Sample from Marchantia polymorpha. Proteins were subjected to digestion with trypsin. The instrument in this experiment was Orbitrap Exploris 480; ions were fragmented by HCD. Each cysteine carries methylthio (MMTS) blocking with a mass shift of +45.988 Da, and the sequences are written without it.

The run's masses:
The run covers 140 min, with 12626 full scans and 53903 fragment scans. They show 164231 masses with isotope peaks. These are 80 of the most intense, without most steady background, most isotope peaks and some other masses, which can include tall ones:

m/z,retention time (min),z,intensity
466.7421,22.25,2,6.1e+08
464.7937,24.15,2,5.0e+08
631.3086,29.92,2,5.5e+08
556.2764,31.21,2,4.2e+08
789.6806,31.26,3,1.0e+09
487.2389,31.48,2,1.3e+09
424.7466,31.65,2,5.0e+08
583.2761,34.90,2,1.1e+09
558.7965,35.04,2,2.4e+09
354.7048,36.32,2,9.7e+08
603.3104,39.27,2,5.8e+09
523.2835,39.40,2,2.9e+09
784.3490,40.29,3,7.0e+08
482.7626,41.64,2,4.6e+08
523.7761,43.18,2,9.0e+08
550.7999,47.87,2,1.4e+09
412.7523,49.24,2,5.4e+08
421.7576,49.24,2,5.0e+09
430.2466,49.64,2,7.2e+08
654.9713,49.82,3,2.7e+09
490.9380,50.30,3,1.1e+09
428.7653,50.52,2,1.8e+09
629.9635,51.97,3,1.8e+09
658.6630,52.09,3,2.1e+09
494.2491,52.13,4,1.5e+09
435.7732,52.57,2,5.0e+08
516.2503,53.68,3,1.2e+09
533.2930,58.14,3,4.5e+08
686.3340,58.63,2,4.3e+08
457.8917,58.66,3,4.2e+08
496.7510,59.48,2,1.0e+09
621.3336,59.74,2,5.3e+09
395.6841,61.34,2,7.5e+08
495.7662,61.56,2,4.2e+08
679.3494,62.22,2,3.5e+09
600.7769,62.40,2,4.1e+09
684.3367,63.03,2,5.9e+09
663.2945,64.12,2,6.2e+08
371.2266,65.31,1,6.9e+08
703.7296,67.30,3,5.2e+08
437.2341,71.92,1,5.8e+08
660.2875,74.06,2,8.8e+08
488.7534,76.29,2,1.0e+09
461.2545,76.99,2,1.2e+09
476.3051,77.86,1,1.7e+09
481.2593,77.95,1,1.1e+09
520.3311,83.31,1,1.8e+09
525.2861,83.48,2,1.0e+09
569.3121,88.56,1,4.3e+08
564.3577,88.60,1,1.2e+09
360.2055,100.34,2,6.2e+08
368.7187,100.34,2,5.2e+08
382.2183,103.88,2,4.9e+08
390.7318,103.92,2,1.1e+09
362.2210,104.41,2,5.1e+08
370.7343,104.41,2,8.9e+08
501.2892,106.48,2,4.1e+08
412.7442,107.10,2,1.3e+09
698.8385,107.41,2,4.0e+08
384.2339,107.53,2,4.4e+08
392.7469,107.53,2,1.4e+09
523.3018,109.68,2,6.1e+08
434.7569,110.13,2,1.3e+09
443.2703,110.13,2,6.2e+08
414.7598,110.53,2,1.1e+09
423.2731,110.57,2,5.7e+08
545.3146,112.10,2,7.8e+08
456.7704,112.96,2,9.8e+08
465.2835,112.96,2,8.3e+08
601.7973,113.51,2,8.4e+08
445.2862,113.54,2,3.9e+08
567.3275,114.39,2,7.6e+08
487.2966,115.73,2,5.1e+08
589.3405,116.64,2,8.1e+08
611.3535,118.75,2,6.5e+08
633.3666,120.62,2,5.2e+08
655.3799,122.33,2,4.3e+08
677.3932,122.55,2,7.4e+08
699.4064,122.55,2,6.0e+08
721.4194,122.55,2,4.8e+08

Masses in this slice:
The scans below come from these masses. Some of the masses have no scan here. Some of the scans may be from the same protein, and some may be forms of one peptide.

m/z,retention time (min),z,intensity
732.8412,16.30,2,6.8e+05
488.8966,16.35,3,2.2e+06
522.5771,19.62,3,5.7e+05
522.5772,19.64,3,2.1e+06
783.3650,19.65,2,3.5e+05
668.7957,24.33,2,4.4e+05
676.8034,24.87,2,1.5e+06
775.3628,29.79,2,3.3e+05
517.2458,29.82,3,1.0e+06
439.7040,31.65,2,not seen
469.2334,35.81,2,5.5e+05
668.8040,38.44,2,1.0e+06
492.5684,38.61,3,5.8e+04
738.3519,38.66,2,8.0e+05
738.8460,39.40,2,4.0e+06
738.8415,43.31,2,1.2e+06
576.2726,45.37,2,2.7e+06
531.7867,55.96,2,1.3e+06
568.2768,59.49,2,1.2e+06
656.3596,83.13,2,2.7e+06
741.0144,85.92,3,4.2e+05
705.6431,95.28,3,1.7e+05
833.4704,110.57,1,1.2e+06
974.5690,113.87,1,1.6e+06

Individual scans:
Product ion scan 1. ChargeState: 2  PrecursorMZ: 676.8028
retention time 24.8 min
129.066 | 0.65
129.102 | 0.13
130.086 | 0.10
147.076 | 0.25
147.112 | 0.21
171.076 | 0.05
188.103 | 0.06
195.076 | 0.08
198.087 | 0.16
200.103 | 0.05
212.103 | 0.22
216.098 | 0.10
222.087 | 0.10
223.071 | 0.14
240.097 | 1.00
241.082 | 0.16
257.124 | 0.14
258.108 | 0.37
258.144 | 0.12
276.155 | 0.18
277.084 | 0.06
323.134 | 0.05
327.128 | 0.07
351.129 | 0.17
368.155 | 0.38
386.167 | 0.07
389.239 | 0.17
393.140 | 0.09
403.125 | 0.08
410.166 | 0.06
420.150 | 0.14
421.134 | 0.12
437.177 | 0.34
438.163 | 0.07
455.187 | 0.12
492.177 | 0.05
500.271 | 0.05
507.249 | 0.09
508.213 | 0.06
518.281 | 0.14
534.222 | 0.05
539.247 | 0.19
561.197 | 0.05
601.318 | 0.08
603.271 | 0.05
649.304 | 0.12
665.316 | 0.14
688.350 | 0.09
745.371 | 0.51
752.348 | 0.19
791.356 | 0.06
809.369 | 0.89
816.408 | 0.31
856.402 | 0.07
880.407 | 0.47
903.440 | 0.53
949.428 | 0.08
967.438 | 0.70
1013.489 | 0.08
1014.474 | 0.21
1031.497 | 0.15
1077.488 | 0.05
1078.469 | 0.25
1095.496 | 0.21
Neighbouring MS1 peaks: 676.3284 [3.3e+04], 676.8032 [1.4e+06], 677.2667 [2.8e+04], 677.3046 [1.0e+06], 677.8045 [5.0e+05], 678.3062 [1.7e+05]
Candidate: EQQSAGSM(+15.99)ELEK
Est. probability: 0.99
Explained peaks: 147.11 y1 | 276.16 y2 | 389.24 y3 | 518.28 y4 | 665.32 y5 | 752.35 y6 | 809.37 y7 | 880.41 y8 | 967.44 y9 | 1095.50 y10 | 258.11 b2 | 386.17 b3 | 129.10 y1-H2O | 130.09 y1-NH3 | 258.14 y2-H2O | 500.27 y4-H2O | 601.32 y5-CH4SO | 688.35 y6-CH4SO | 745.37 y7-CH4SO | 791.36 y7-H2O | 816.41 y8-CH4SO | 903.44 y9-CH4SO | 949.43 y9-H2O | 1031.50 y10-CH4SO | 1077.49 y10-H2O | 1078.47 y10-NH3 | 539.25 y10-H2O²⁺ | 603.27 y11-H2O²⁺ | 240.10 b2-H2O | 241.08 b2-NH3 | 368.16 b3-H2O | 455.19 b4-H2O | 129.07 int. AG | 188.10 int. QS-CO | 198.09 int. QS-H2O | 216.10 int. QS | 257.12 int. QQ | 277.08 int. M(+15.99)E | 421.13 int. GSM(+15.99)E

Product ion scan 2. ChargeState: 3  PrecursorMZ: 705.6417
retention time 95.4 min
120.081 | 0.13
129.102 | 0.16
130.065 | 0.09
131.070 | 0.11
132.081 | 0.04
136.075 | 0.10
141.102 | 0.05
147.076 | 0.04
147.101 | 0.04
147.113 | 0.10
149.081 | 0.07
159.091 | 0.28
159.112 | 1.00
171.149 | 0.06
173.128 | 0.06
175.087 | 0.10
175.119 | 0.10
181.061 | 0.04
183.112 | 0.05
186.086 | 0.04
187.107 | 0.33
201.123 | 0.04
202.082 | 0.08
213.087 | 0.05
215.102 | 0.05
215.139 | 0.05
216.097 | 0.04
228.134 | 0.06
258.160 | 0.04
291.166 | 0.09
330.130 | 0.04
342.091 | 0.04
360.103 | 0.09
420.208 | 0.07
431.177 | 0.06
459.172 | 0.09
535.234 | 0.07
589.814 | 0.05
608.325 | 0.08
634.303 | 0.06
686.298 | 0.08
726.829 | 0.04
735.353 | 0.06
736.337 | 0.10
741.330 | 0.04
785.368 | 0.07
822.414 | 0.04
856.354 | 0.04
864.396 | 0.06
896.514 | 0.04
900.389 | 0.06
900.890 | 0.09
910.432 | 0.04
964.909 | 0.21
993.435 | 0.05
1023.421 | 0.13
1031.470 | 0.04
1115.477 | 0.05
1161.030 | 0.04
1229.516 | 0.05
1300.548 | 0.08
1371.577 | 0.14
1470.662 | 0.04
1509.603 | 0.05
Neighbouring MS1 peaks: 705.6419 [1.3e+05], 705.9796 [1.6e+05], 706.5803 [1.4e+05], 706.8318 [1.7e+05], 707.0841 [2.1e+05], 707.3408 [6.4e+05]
Candidate: SVEDDVVAADVEETVDEGSK with a sodium ion in place of a proton (+21.982 Da) (unlocalised)
Est. probability: 0.90
Explained peaks: 147.11 y1 | 291.17 y3 | 420.21 y4 | 535.23 y5 | 634.30 y6 | 735.35 y7 | 864.40 y8 | 993.44 y9 | 1229.52 y11 | 1300.55 y12 | 1371.58 y13 | 686.30 y13²⁺ | 1470.66 y14 | 785.37 y15²⁺ | 900.39 y17²⁺ | 964.91 y18²⁺ | 187.11 b2 | 431.18 b4 | 1023.42 b10 | 129.10 y1-H2O | 726.83 y14-H2O²⁺ | 159.11 a2 | 173.13 int. TV-CO | 183.11 int. TV-H2O | 201.12 int. TV | 215.10 int. DV | 330.13 int. DDV | 342.09 int. EDD-H2O | 360.10 int. EDD | 459.17 int. VEDD | 900.89 y17²⁺ isotope

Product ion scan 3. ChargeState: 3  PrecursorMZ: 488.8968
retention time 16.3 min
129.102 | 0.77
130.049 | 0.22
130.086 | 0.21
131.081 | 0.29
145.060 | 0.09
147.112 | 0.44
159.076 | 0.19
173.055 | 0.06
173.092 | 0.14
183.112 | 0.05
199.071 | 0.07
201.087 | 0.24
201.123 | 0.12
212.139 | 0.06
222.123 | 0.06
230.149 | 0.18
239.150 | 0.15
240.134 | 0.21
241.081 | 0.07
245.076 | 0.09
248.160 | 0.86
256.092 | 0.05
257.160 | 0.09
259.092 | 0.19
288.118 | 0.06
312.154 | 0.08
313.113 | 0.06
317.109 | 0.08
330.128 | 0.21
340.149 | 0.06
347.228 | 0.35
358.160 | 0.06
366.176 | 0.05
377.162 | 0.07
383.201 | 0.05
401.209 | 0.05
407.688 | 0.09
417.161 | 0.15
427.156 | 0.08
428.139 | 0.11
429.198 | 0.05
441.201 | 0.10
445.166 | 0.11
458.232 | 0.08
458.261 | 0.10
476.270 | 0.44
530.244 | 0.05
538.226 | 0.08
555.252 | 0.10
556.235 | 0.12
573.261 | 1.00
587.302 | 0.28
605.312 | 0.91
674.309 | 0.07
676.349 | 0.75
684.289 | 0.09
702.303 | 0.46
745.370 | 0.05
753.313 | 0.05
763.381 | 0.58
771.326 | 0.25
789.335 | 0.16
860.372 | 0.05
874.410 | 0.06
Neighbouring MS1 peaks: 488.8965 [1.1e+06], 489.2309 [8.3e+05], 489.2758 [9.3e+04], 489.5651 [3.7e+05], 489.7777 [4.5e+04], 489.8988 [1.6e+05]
Candidate: KQGSGDESAEEVTK
Est. probability: 0.99
Explained peaks: 147.11 y1 | 248.16 y2 | 347.23 y3 | 476.27 y4 | 605.31 y5 | 676.35 y6 | 763.38 y7 | 257.16 b2 | 401.21 b4 | 458.23 b5 | 573.26 b6 | 702.30 b7 | 789.34 b8 | 860.37 b9 | 129.10 y1-H2O | 130.09 y1-NH3 | 230.15 y2-H2O | 458.26 y4-H2O | 587.30 y5-H2O | 745.37 y7-H2O | 874.41 y8-H2O | 239.15 b2-H2O | 240.13 b2-NH3 | 383.20 b4-H2O | 555.25 b6-H2O | 556.24 b6-NH3 | 684.29 b7-H2O | 771.33 b8-H2O | 674.31 a7 | 131.08 int. SA-CO | 145.06 int. GS | 159.08 int. SA | 173.06 int. GD | 173.09 int. AE-CO | 183.11 int. VT-H2O | 201.09 int. AE | 201.12 int. VT | 241.08 int. EE-H2O | 245.08 int. DE | 259.09 int. EE | 288.12 int. ESA | 317.11 int. GSGD | 330.13 int. AEE | 340.15 int. EEV-H2O | 358.16 int. EEV | 417.16 int. ESAE | 429.20 int. AEEV

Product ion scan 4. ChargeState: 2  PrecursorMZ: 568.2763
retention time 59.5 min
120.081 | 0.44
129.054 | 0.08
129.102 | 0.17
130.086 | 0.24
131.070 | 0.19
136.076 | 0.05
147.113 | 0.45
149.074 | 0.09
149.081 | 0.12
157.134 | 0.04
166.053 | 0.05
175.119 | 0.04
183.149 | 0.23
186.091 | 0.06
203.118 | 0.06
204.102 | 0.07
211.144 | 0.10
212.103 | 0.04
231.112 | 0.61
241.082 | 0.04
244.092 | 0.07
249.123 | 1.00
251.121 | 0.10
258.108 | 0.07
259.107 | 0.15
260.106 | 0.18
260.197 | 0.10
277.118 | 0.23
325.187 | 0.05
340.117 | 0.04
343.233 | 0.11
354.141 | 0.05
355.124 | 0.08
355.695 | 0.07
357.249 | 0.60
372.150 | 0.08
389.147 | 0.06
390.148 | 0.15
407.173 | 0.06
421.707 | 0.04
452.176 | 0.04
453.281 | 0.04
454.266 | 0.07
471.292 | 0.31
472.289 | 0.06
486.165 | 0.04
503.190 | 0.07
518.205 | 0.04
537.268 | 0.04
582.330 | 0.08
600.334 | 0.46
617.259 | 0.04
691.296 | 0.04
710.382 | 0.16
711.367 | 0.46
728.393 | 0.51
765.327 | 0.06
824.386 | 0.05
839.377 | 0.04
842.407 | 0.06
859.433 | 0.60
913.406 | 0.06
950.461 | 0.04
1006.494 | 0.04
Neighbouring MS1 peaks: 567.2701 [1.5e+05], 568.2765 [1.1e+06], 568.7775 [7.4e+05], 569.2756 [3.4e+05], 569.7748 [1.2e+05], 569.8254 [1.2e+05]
Candidate: EFMQENPIK
Est. probability: 0.99
Explained peaks: 147.11 y1 | 260.20 y2 | 357.25 y3 | 471.29 y4 | 600.33 y5 | 728.39 y6 | 859.43 y7 | 1006.49 y8 | 277.12 b2 | 129.10 y1-H2O | 130.09 y1-NH3 | 453.28 y4-H2O | 454.27 y4-NH3 | 710.38 y6-H2O | 711.37 y6-NH3 | 355.70 y6-H2O²⁺ | 842.41 y7-NH3 | 421.71 y7-NH3²⁺ | 259.11 b2-H2O | 390.15 b3-H2O | 518.21 b4-H2O | 249.12 a2 | 183.15 int. PI-CO | 211.14 int. PI | 212.10 int. NP | 244.09 int. EN | 258.11 int. QE | 260.11 int. MQ | 325.19 int. NPI | 354.14 int. QEN-H2O | 372.15 int. QEN | 389.15 int. MQE | 407.17 int. FMQ | 503.19 int. MQEN | 120.08 immonium F

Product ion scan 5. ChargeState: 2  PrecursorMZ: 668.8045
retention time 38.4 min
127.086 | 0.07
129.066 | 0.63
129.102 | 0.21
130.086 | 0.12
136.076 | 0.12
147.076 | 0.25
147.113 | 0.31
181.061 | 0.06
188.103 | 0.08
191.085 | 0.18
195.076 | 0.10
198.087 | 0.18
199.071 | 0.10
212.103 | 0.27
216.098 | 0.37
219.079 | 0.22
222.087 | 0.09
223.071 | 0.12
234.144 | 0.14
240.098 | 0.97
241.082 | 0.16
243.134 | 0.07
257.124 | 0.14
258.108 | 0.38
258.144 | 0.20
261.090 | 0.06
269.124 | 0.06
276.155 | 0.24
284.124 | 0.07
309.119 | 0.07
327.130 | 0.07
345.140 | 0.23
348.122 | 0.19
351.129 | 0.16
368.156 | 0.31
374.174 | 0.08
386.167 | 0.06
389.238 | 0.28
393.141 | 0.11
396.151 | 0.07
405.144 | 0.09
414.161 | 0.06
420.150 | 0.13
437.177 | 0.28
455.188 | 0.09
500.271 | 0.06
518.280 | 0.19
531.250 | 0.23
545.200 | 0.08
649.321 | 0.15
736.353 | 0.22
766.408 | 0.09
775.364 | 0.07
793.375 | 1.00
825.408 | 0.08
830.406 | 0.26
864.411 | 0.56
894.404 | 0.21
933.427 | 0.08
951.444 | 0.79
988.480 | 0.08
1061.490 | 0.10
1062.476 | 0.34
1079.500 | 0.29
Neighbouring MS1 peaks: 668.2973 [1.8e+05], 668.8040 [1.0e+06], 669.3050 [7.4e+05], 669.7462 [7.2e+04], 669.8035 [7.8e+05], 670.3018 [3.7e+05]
Relative to scan 1, the neutral mass is about 16.00 Da lighter. Shared peaks include scan 1's b2, b3, y1, y2, y3 and y4. Moved by the same mass: that scan's y5 to 649.32, y6 to 736.35, y7 to 793.38, y8 to 864.41, y9 to 951.44.
Candidate: EQQSAGSMELEK
Est. probability: 0.99
Explained peaks: 147.11 y1 | 276.16 y2 | 389.24 y3 | 518.28 y4 | 649.32 y5 | 736.35 y6 | 793.38 y7 | 864.41 y8 | 951.44 y9 | 1079.50 y10 | 258.11 b2 | 386.17 b3 | 129.10 y1-H2O | 130.09 y1-NH3 | 258.14 y2-H2O | 500.27 y4-H2O | 775.36 y7-H2O | 933.43 y9-H2O | 1061.49 y10-H2O | 1062.48 y10-NH3 | 531.25 y10-H2O²⁺ | 240.10 b2-H2O | 241.08 b2-NH3 | 368.16 b3-H2O | 455.19 b4-H2O | 129.07 int. AG | 188.10 int. QS-CO | 191.09 int. SM-CO | 198.09 int. QS-H2O | 216.10 int. QS | 219.08 int. SM | 243.13 int. EL | 257.12 int. QQ | 261.09 int. ME | 348.12 int. SME | 374.17 int. MEL | 405.14 int. GSME

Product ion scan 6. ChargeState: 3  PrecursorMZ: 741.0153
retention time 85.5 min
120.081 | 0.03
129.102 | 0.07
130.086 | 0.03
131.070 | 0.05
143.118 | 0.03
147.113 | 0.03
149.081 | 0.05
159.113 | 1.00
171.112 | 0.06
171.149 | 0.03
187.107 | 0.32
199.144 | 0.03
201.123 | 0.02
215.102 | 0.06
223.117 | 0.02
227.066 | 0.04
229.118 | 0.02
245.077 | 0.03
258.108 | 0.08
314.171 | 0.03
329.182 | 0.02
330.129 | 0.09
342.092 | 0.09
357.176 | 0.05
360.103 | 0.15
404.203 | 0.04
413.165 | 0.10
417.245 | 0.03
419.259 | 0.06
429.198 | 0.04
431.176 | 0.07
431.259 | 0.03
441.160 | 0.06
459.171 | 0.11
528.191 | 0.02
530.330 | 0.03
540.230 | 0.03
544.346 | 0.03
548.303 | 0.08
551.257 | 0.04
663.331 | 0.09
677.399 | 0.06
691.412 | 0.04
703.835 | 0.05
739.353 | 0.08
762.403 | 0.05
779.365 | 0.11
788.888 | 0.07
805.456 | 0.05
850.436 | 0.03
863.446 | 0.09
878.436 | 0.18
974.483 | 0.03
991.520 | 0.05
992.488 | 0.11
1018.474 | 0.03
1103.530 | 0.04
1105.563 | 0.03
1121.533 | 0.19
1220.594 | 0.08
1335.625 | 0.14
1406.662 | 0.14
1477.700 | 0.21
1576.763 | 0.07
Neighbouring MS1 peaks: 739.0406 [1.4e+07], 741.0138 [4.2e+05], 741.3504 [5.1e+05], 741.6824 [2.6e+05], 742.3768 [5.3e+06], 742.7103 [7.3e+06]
Relative to scan 2, the neutral mass is about 106.12 Da heavier. The peaks in common include that scan's b2, b4 and y1. Shifted by that mass, divided by the ion's charge: scan 2's y11 to 1335.63 (y12 here), y12 to 1406.66 (y13 here), y13 to 1477.70 (y14 here), y13²⁺ to 739.35 (y14²⁺ here), y14 to 1576.76 (y15 here).
Candidate: SVEDDVVAADVEETVDEGSKK
Est. probability: 0.99
Explained peaks: 147.11 y1 | 419.26 y4 | 548.30 y5 | 663.33 y6 | 762.40 y7 | 863.45 y8 | 992.49 y9 | 1121.53 y10 | 1220.59 y11 | 1335.63 y12 | 1406.66 y13 | 703.84 y13²⁺ | 1477.70 y14 | 739.35 y14²⁺ | 1576.76 y15 | 788.89 y15²⁺ | 187.11 b2 | 431.18 b4 | 129.10 y1-H2O | 130.09 y1-NH3 | 974.48 y9-H2O | 1103.53 y10-H2O | 413.17 b4-H2O | 528.19 b5-H2O | 159.11 a2 | 143.12 int. VA-CO | 171.11 int. VA | 171.15 int. VV-CO | 199.14 int. VV | 201.12 int. TV | 215.10 int. DV | 227.07 int. ED-H2O | 229.12 int. VE | 245.08 int. ED | 258.11 int. AAD | 314.17 int. DVV | 330.13 int. DDV | 342.09 int. EDD-H2O | 357.18 int. VAAD | 360.10 int. EDD | 429.20 int. DDVV | 459.17 int. VEDD

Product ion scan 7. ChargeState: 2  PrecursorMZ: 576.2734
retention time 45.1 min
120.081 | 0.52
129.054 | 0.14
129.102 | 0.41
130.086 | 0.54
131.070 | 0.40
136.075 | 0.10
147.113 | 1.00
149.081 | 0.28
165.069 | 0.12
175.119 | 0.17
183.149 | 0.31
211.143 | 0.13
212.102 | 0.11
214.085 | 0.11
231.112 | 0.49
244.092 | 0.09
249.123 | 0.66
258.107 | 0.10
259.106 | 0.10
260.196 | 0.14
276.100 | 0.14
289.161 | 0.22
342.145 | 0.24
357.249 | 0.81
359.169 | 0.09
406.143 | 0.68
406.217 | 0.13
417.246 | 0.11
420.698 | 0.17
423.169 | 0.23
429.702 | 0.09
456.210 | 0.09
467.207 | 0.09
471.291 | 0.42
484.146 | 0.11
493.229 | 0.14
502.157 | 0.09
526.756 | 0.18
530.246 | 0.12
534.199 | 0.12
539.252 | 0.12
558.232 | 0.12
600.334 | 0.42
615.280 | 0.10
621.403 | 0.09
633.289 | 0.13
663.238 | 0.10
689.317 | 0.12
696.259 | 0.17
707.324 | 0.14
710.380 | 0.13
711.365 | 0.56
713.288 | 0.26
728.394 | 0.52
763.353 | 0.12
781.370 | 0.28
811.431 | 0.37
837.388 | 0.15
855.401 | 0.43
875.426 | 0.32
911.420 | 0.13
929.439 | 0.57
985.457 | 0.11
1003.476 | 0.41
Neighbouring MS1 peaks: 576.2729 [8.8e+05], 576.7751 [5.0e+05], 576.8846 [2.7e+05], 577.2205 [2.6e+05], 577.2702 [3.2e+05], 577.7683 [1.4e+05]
Against scan 4, this peptide measures about 15.99 Da heavier. Shared peaks include that scan's y1, y2, y3, y4, y5 and y6. Shifted by that mass: that scan's y7 to 875.43.
Candidate: EFM(+15.99)QENPIK
Est. probability: 0.99
Explained peaks: 147.11 y1 | 260.20 y2 | 357.25 y3 | 471.29 y4 | 600.33 y5 | 728.39 y6 | 875.43 y7 | 129.10 y1-H2O | 130.09 y1-NH3 | 710.38 y6-H2O | 711.37 y6-NH3 | 811.43 y7-CH4SO | 429.70 y7-NH3²⁺ | 259.11 b2-H2O | 406.14 b3-H2O | 534.20 b4-H2O | 663.24 b5-H2O | 249.12 a2 | 183.15 int. PI-CO | 211.14 int. PI | 212.10 int. NP | 244.09 int. EN | 258.11 int. QE | 276.10 int. M(+15.99)Q | 423.17 int. FM(+15.99)Q | 120.08 immonium F

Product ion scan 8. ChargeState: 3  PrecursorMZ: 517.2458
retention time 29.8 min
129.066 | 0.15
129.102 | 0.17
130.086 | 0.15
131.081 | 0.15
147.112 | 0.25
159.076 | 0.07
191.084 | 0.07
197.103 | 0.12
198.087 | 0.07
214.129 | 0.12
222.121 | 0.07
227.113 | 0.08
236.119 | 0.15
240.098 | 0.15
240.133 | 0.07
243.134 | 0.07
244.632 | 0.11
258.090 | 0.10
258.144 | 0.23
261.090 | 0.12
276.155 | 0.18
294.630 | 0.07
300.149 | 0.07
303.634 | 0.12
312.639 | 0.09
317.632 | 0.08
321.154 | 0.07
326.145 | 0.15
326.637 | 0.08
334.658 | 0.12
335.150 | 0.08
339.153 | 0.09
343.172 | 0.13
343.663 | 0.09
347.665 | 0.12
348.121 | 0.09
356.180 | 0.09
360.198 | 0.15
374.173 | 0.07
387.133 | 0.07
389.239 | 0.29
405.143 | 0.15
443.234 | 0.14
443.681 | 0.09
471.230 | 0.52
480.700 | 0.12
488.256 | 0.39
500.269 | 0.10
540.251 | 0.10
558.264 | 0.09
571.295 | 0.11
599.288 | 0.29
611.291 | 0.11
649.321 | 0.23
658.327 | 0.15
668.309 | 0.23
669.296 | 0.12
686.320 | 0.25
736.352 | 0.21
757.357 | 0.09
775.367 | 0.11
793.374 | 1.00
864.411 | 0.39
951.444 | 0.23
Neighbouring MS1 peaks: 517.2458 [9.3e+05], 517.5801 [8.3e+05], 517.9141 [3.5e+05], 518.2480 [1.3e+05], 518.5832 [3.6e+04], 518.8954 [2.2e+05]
Against scan 5, the neutral mass is about 213.12 Da heavier. The peaks in common include scan 5's y1, y2, y3, y5, y6, y7, y8 and y9. Moved by the same mass: that scan's b2 to 471.23 (b4 here), b3 to 599.29 (b5 here).
Candidate: GREQQSAGSMELEK
Est. probability: 0.99
Explained peaks: 147.11 y1 | 276.16 y2 | 389.24 y3 | 649.32 y5 | 736.35 y6 | 793.37 y7 | 864.41 y8 | 951.44 y9 | 540.25 y10²⁺ | 214.13 b2 | 343.17 b3 | 471.23 b4 | 236.12 b4²⁺ | 599.29 b5 | 300.15 b5²⁺ | 686.32 b6 | 343.66 b6²⁺ | 757.36 b7 | 129.10 y1-H2O | 130.09 y1-NH3 | 258.14 y2-H2O | 500.27 y4-H2O | 775.37 y7-H2O | 197.10 b2-NH3 | 326.15 b3-NH3 | 227.11 b4-H2O²⁺ | 668.31 b6-H2O | 669.30 b6-NH3 | 334.66 b6-H2O²⁺ | 335.15 b6-NH3²⁺ | 443.23 a4 | 571.30 a5 | 658.33 a6 | 129.07 int. AG | 131.08 int. SA-CO | 159.08 int. SA | 243.13 int. EL | 261.09 int. ME | 348.12 int. SME | 374.17 int. MEL | 405.14 int. GSME

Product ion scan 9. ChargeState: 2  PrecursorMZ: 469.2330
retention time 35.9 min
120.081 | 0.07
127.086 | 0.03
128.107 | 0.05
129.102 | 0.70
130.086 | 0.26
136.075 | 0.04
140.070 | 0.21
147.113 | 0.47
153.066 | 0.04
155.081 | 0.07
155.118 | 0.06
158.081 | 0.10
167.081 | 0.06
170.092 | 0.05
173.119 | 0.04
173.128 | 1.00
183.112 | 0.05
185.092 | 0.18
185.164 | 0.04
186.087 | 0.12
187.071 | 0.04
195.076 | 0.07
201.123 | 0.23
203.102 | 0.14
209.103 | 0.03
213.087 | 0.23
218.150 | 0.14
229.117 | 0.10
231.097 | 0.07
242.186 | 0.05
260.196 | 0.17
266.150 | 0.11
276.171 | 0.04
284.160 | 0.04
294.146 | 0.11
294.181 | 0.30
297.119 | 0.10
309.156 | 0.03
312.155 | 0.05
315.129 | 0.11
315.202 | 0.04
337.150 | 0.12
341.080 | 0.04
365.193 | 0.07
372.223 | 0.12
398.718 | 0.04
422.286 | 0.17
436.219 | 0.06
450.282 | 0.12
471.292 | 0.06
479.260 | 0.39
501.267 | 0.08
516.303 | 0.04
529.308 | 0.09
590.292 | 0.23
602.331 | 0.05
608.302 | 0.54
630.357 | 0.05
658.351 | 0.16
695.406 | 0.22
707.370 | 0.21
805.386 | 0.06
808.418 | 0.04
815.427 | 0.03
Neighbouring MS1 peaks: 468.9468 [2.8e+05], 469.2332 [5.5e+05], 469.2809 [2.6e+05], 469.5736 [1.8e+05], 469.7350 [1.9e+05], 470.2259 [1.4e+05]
Candidate: ETVEGQFK
Est. probability: 0.99
Explained peaks: 147.11 y1 | 294.18 y2 | 479.26 y4 | 608.30 y5 | 707.37 y6 | 808.42 y7 | 231.10 b2 | 129.10 y1-H2O | 130.09 y1-NH3 | 276.17 y2-H2O | 590.29 y5-H2O | 213.09 b2-H2O | 312.16 b3-H2O | 203.10 a2 | 297.12 int. EGQ-H2O | 315.13 int. EGQ | 120.08 immonium F

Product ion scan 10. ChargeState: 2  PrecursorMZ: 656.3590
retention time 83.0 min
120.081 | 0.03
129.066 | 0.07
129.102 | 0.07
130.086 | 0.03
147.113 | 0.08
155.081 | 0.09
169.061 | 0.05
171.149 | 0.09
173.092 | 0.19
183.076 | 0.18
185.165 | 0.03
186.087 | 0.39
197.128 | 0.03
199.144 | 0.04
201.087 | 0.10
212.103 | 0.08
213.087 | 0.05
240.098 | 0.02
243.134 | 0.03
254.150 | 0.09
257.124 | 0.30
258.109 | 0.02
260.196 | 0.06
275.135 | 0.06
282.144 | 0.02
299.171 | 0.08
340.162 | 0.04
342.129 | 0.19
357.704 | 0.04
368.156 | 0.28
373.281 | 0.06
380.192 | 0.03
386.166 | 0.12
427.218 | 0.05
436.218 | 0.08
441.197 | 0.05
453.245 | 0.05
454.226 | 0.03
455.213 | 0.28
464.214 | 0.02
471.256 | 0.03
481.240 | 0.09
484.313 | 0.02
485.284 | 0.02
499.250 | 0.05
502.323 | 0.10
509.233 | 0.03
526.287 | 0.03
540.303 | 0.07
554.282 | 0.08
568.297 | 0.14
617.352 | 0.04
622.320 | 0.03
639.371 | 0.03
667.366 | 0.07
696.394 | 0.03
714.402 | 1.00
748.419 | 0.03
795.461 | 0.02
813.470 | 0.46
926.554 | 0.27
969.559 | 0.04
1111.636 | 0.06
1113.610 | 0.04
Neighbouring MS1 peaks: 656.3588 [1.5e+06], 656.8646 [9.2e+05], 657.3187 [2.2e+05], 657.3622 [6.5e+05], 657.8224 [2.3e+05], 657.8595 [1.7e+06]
Candidate: EAGQIVPDELLK
Est. probability: 0.99
Explained peaks: 147.11 y1 | 260.20 y2 | 373.28 y3 | 502.32 y4 | 617.35 y5 | 714.40 y6 | 357.70 y6²⁺ | 813.47 y7 | 926.55 y8 | 1111.64 y10 | 201.09 b2 | 258.11 b3 | 386.17 b4 | 499.25 b5 | 129.10 y1-H2O | 130.09 y1-NH3 | 484.31 y4-H2O | 696.39 y6-H2O | 795.46 y7-H2O | 183.08 b2-H2O | 240.10 b3-H2O | 368.16 b4-H2O | 481.24 b5-H2O | 173.09 a2 | 471.26 a5 | 129.07 int. AG | 186.09 int. GQ | 197.13 int. VP | 213.09 int. PD | 243.13 int. EL | 257.12 int. AGQ | 299.17 int. GQI | 342.13 int. PDE | 441.20 int. VPDE | 455.21 int. PDEL | 568.30 int. PDELL

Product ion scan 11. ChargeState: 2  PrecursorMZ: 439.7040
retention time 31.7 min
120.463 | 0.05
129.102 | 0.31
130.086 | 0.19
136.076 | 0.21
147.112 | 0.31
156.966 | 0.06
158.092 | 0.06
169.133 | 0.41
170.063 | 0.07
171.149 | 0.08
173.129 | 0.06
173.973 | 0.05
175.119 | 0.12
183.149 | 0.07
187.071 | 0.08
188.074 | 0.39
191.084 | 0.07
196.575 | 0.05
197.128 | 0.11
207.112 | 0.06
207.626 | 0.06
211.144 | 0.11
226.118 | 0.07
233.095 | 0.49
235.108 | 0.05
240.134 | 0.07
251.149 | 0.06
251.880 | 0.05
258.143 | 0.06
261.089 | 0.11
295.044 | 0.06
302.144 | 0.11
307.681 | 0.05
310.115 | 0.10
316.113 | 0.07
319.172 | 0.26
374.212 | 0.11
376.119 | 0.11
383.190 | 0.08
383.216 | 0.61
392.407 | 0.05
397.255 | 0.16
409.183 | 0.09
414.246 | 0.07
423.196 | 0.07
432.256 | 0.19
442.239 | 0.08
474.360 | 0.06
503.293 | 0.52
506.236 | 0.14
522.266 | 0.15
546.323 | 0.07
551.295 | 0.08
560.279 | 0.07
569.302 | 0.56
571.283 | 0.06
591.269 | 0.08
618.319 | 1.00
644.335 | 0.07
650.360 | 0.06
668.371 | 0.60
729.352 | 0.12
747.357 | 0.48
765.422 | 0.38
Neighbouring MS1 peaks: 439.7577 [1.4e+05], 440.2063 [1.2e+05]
Candidate: MEDAISGR
Est. probability: 0.99
Explained peaks: 175.12 y1 | 319.17 y3 | 432.26 y4 | 503.29 y5 | 618.32 y6 | 747.36 y7 | 261.09 b2 | 376.12 b3 | 158.09 y1-NH3 | 302.14 y3-NH3 | 414.25 y4-H2O | 207.63 y4-H2O²⁺ | 729.35 y7-H2O | 233.10 a2 | 240.13 int. ISG-H2O | 258.14 int. ISG | 316.11 int. EDA

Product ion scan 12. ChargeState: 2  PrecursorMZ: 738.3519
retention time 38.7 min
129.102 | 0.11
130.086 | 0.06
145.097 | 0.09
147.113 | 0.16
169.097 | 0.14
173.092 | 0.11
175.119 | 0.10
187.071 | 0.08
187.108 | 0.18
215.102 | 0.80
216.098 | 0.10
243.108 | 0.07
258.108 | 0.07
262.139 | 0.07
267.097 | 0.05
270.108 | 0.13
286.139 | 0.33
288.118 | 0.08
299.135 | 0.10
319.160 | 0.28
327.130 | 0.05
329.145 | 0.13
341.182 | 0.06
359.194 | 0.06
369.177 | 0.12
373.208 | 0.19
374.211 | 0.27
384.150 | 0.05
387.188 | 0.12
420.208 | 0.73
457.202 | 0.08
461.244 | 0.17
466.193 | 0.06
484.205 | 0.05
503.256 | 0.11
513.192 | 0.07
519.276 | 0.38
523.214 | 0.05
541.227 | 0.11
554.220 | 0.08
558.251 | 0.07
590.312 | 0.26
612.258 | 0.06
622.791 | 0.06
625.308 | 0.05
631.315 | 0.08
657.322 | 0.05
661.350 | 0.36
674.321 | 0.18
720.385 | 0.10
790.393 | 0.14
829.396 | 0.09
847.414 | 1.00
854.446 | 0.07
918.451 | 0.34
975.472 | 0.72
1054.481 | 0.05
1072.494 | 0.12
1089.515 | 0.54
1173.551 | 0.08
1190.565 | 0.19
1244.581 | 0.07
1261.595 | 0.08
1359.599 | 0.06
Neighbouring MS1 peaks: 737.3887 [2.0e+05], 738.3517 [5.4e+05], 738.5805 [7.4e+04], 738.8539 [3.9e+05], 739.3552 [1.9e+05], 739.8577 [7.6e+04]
Candidate: VDATNGAGEAAVTGDK
Est. probability: 0.99
Explained peaks: 147.11 y1 | 262.14 y2 | 319.16 y3 | 420.21 y4 | 519.28 y5 | 590.31 y6 | 661.35 y7 | 790.39 y8 | 847.41 y9 | 918.45 y10 | 975.47 y11 | 1089.52 y12 | 1190.57 y13 | 1261.60 y14 | 215.10 b2 | 286.14 b3 | 387.19 b4 | 558.25 b6 | 129.10 y1-H2O | 130.09 y1-NH3 | 829.40 y9-H2O | 1072.49 y12-NH3 | 1244.58 y14-NH3 | 622.79 y14-NH3²⁺ | 1359.60 y15-NH3 | 369.18 b4-H2O | 484.21 b5-NH3 | 541.23 b6-NH3 | 612.26 b7-NH3 | 187.11 a2 | 359.19 a4 | 145.10 int. AT-CO | 173.09 int. AT | 187.07 int. DA | 216.10 int. TN | 243.11 int. NGA | 258.11 int. AGE | 270.11 int. DAT-H2O | 288.12 int. DAT | 329.15 int. AGEA

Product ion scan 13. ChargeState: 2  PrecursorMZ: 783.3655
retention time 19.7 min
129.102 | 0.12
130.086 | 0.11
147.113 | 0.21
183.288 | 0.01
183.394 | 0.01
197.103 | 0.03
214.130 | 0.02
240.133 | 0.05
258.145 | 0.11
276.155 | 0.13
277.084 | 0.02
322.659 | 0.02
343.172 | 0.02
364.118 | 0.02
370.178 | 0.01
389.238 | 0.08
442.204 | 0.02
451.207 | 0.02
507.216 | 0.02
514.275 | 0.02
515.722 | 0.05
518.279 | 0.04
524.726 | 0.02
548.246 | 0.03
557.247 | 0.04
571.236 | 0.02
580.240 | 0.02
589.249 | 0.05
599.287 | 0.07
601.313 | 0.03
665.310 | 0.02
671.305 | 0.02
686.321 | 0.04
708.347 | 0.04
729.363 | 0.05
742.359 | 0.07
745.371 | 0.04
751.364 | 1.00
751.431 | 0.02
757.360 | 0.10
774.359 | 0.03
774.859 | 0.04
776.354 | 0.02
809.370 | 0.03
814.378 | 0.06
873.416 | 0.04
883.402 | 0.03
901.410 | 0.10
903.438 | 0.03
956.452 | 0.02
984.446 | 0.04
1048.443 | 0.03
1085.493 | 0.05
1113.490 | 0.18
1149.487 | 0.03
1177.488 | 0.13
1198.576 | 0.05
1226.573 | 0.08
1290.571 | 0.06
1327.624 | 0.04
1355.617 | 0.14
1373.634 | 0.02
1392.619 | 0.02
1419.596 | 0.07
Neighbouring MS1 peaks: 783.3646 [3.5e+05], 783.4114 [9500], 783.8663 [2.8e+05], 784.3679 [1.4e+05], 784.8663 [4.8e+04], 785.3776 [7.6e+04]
Compared with scan 8, the neutral mass is about 16.00 Da heavier. Recurring here: scan 8's b2, b3, b5, b6, b7, y1, y2 and y3. Shifted by that mass, divided by the ion's charge: scan 8's y5 to 665.31, y7 to 809.37, y10²⁺ to 548.25.
Candidate: GREQQSAGSM(+15.99)ELEK
Est. probability: 0.99
Explained peaks: 147.11 y1 | 276.16 y2 | 389.24 y3 | 518.28 y4 | 665.31 y5 | 809.37 y7 | 548.25 y10²⁺ | 214.13 b2 | 343.17 b3 | 599.29 b5 | 686.32 b6 | 757.36 b7 | 814.38 b8 | 901.41 b9 | 451.21 b9²⁺ | 1048.44 b10 | 524.73 b10²⁺ | 1177.49 b11 | 589.25 b11²⁺ | 1290.57 b12 | 129.10 y1-H2O | 130.09 y1-NH3 | 258.15 y2-H2O | 601.31 y5-CH4SO | 745.37 y7-CH4SO | 903.44 y9-CH4SO | 197.10 b2-NH3 | 370.18 b7-H2O²⁺ | 883.40 b9-H2O | 442.20 b9-H2O²⁺ | 984.45 b10-CH4SO | 515.72 b10-H2O²⁺ | 1113.49 b11-CH4SO | 580.24 b11-H2O²⁺ | 1226.57 b12-CH4SO | 1355.62 b13-CH4SO | 729.36 a7 | 873.42 a9 | 1149.49 a11 | 751.36 p-CH4SO²⁺ | 774.36 p-H2O²⁺ | 277.08 int. M(+15.99)E | 364.12 int. SM(+15.99)E | 774.86 p-H2O²⁺ isotope

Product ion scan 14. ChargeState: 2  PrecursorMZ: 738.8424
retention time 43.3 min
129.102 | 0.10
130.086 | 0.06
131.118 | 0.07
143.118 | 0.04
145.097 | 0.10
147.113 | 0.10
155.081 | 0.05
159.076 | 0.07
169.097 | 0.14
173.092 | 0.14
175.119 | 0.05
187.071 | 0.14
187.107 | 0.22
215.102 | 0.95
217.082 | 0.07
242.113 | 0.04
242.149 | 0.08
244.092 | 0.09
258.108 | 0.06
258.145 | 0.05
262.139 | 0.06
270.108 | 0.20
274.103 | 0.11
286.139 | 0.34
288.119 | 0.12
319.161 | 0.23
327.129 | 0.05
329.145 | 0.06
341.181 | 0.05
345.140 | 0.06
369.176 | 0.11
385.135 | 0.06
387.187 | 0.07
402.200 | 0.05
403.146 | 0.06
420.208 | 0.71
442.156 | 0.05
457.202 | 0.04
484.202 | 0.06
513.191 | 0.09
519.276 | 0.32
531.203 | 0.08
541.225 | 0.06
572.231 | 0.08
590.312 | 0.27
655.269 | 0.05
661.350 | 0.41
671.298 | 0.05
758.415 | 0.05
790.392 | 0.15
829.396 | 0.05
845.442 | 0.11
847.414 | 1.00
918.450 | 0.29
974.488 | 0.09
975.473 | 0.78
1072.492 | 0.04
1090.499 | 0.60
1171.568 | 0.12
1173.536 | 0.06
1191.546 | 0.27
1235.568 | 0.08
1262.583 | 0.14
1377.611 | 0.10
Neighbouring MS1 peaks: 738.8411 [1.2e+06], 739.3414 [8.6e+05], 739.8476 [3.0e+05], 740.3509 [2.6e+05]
Compared with scan 12, the neutral mass is about 0.98 Da heavier. The peaks in common include scan 12's y4, y5, y6, y7, y8, y9, y10 and y11. Moved by the same mass: that scan's y12 to 1090.50, y13 to 1191.55, y14 to 1262.58.
Candidate: VDATN(+0.98)GAGEAAVTGDK
Est. probability: 0.99
Explained peaks: 147.11 y1 | 262.14 y2 | 319.16 y3 | 420.21 y4 | 519.28 y5 | 590.31 y6 | 661.35 y7 | 790.39 y8 | 847.41 y9 | 918.45 y10 | 975.47 y11 | 1090.50 y12 | 1191.55 y13 | 1262.58 y14 | 1377.61 y15 | 215.10 b2 | 286.14 b3 | 387.19 b4 | 129.10 y1-H2O | 130.09 y1-NH3 | 402.20 y4-H2O | 829.40 y9-H2O | 1072.49 y12-H2O | 1173.54 y13-H2O | 369.18 b4-H2O | 484.20 b5-H2O | 541.23 b6-H2O | 187.11 a2 | 258.15 a3 | 145.10 int. AT-CO | 155.08 int. AT-H2O | 159.08 int. TG | 173.09 int. AT | 187.07 int. DA | 217.08 int. TN(+0.98) | 242.15 int. AAV | 244.09 int. N(+0.98)GA | 258.11 int. AGE | 270.11 int. DAT-H2O | 274.10 int. TN(+0.98)G | 288.12 int. DAT | 329.15 int. AGEA | 345.14 int. ATN(+0.98)G | 403.15 int. DATN(+0.98)

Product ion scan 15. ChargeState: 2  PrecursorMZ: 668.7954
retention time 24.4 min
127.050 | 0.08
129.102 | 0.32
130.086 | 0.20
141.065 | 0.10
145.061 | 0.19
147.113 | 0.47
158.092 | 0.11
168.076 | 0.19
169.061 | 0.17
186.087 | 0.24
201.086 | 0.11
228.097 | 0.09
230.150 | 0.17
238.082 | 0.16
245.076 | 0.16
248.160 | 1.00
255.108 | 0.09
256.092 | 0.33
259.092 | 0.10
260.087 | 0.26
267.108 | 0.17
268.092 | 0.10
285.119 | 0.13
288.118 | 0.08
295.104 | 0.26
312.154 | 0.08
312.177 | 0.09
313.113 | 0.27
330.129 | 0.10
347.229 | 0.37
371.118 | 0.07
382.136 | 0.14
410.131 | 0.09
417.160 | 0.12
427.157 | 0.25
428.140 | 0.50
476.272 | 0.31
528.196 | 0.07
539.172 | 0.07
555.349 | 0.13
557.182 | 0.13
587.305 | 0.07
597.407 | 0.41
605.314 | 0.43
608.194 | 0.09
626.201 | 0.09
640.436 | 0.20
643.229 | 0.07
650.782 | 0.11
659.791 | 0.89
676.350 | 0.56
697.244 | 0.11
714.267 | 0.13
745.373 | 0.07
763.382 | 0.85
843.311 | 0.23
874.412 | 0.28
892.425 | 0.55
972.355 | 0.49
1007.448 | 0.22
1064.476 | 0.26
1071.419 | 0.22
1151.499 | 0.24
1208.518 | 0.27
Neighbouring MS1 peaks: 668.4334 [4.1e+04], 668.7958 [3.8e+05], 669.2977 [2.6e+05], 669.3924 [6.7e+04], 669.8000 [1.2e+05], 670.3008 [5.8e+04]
Against scan 3, the neutral mass is about 128.09 Da lighter. The peaks in common include that scan's y1, y2, y3, y4, y5, y6 and y7.
Candidate: QGSGDESAEEVTK
Est. probability: 0.99
Explained peaks: 147.11 y1 | 248.16 y2 | 347.23 y3 | 476.27 y4 | 605.31 y5 | 676.35 y6 | 763.38 y7 | 892.43 y8 | 1007.45 y9 | 1064.48 y10 | 1151.50 y11 | 1208.52 y12 | 186.09 b2 | 129.10 y1-H2O | 130.09 y1-NH3 | 230.15 y2-H2O | 587.31 y5-H2O | 745.37 y7-H2O | 874.41 y8-H2O | 168.08 b2-H2O | 169.06 b2-NH3 | 255.11 b3-H2O | 256.09 b3-NH3 | 313.11 b4-NH3 | 427.16 b5-H2O | 428.14 b5-NH3 | 557.18 b6-NH3 | 643.23 b7-H2O | 714.27 b8-H2O | 843.31 b9-H2O | 972.36 b10-H2O | 1071.42 b11-H2O | 158.09 a2 | 659.79 p-H2O²⁺ | 127.05 int. GS-H2O | 145.06 int. GS | 201.09 int. AE | 245.08 int. DE | 259.09 int. EE | 260.09 int. SGD | 288.12 int. ESA | 330.13 int. AEE | 417.16 int. ESAE

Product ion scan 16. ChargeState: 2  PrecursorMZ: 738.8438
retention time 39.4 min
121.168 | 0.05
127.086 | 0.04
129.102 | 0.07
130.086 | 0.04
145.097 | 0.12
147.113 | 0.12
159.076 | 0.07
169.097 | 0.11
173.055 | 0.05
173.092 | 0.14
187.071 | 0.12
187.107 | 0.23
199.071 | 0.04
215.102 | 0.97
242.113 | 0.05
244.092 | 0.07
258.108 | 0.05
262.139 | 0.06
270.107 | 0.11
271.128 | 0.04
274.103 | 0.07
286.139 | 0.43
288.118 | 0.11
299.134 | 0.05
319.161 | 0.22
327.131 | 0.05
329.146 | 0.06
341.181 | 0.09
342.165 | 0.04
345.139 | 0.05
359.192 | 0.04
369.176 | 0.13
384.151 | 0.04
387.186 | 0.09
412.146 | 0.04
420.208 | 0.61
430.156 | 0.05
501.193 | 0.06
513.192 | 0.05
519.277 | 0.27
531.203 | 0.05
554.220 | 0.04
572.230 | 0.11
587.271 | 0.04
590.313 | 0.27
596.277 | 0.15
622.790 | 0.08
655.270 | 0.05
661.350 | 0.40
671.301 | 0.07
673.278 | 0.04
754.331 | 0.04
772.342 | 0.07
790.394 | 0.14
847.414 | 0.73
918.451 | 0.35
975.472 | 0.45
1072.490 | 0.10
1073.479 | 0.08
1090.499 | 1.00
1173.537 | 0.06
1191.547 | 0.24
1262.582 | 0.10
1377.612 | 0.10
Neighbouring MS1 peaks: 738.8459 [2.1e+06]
The same precursor as scan 14, but 4 min earlier. Shared peaks include that scan's y8, y9, y10, y11, y12, y13, y14 and y15.
Candidate: VDATN(+0.98)GAGEAAVTGDK
Est. probability: 0.99
Explained peaks: 147.11 y1 | 262.14 y2 | 319.16 y3 | 420.21 y4 | 519.28 y5 | 590.31 y6 | 661.35 y7 | 790.39 y8 | 847.41 y9 | 918.45 y10 | 975.47 y11 | 1090.50 y12 | 1191.55 y13 | 596.28 y13²⁺ | 1262.58 y14 | 1377.61 y15 | 215.10 b2 | 286.14 b3 | 387.19 b4 | 129.10 y1-H2O | 130.09 y1-NH3 | 1072.49 y12-H2O | 1073.48 y12-NH3 | 1173.54 y13-H2O | 587.27 y13-H2O²⁺ | 622.79 y14-H2O²⁺ | 369.18 b4-H2O | 187.11 a2 | 359.19 a4 | 145.10 int. AT-CO | 159.08 int. TG | 173.06 int. N(+0.98)G | 173.09 int. AT | 187.07 int. DA | 244.09 int. N(+0.98)GA | 258.11 int. AGE | 270.11 int. DAT-H2O | 274.10 int. TN(+0.98)G | 288.12 int. DAT | 329.15 int. AGEA | 345.14 int. ATN(+0.98)G

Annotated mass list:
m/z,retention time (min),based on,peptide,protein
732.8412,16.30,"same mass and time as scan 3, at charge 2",KQGSGDESAEEVTK,RNA helicase (A0A176WLM4)
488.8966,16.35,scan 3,KQGSGDESAEEVTK,RNA helicase (A0A176WLM4)
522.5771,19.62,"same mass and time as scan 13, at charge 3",GREQQSAGSM(+15.99)ELEK,RNA helicase (A0A176WLM4)
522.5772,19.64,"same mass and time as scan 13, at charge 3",GREQQSAGSM(+15.99)ELEK,RNA helicase (A0A176WLM4)
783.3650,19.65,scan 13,GREQQSAGSM(+15.99)ELEK,RNA helicase (A0A176WLM4)
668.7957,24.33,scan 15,QGSGDESAEEVTK,RNA helicase (A0A176WLM4)
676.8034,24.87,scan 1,EQQSAGSM(+15.99)ELEK,RNA helicase (A0A176WLM4)
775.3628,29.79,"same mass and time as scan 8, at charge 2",GREQQSAGSMELEK,RNA helicase (A0A176WLM4)
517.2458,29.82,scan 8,GREQQSAGSMELEK,RNA helicase (A0A176WLM4)
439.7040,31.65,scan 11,MEDAISGR,MRG domain-containing protein (A0A176W4R8)
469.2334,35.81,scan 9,ETVEGQFK,MRG domain-containing protein (A0A176W4R8)
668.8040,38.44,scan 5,EQQSAGSMELEK,RNA helicase (A0A176WLM4)
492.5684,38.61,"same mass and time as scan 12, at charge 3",VDATNGAGEAAVTGDK,RNA helicase (A0A176WLM4)
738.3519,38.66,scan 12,VDATNGAGEAAVTGDK,RNA helicase (A0A176WLM4)
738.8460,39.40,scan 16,VDATN(+0.98)GAGEAAVTGDK,RNA helicase (A0A176WLM4)
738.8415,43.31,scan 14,VDATN(+0.98)GAGEAAVTGDK,RNA helicase (A0A176WLM4)
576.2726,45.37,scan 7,EFM(+15.99)QENPIK,RNA helicase (A0A176WLM4)
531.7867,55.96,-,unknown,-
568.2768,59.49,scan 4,EFMQENPIK,RNA helicase (A0A176WLM4)
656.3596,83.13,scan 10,EAGQIVPDELLK,RNA helicase (A0A176WLM4)
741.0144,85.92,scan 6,SVEDDVVAADVEETVDEGSKK,RNA helicase (A0A176WLM4)
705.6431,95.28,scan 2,"SVEDDVVAADVEETVDEGSK and a sodium ion in place of a proton (+21.982 Da), position not fixed by the fragments",RNA helicase (A0A176WLM4)
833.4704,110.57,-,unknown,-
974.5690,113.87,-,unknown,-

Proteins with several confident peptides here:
- Scans 1, 2, 3, 4, 5, 6, 7, 8, 10, 12, 13, 14, 15 and 16: 9 peptides of RNA helicase (AXG93_1467s1250, A0A176WLM4). These scans cover residues 2-15, 23-43, 46-61, 70-83, 342-350 and 513-524 of its 562 residues.
- Scans 9 and 11: 2 peptides of MRG domain-containing protein (AXG93_2646s1010, A0A176W4R8). These scans cover residues 10-17 and 33-40 of its 596 residues.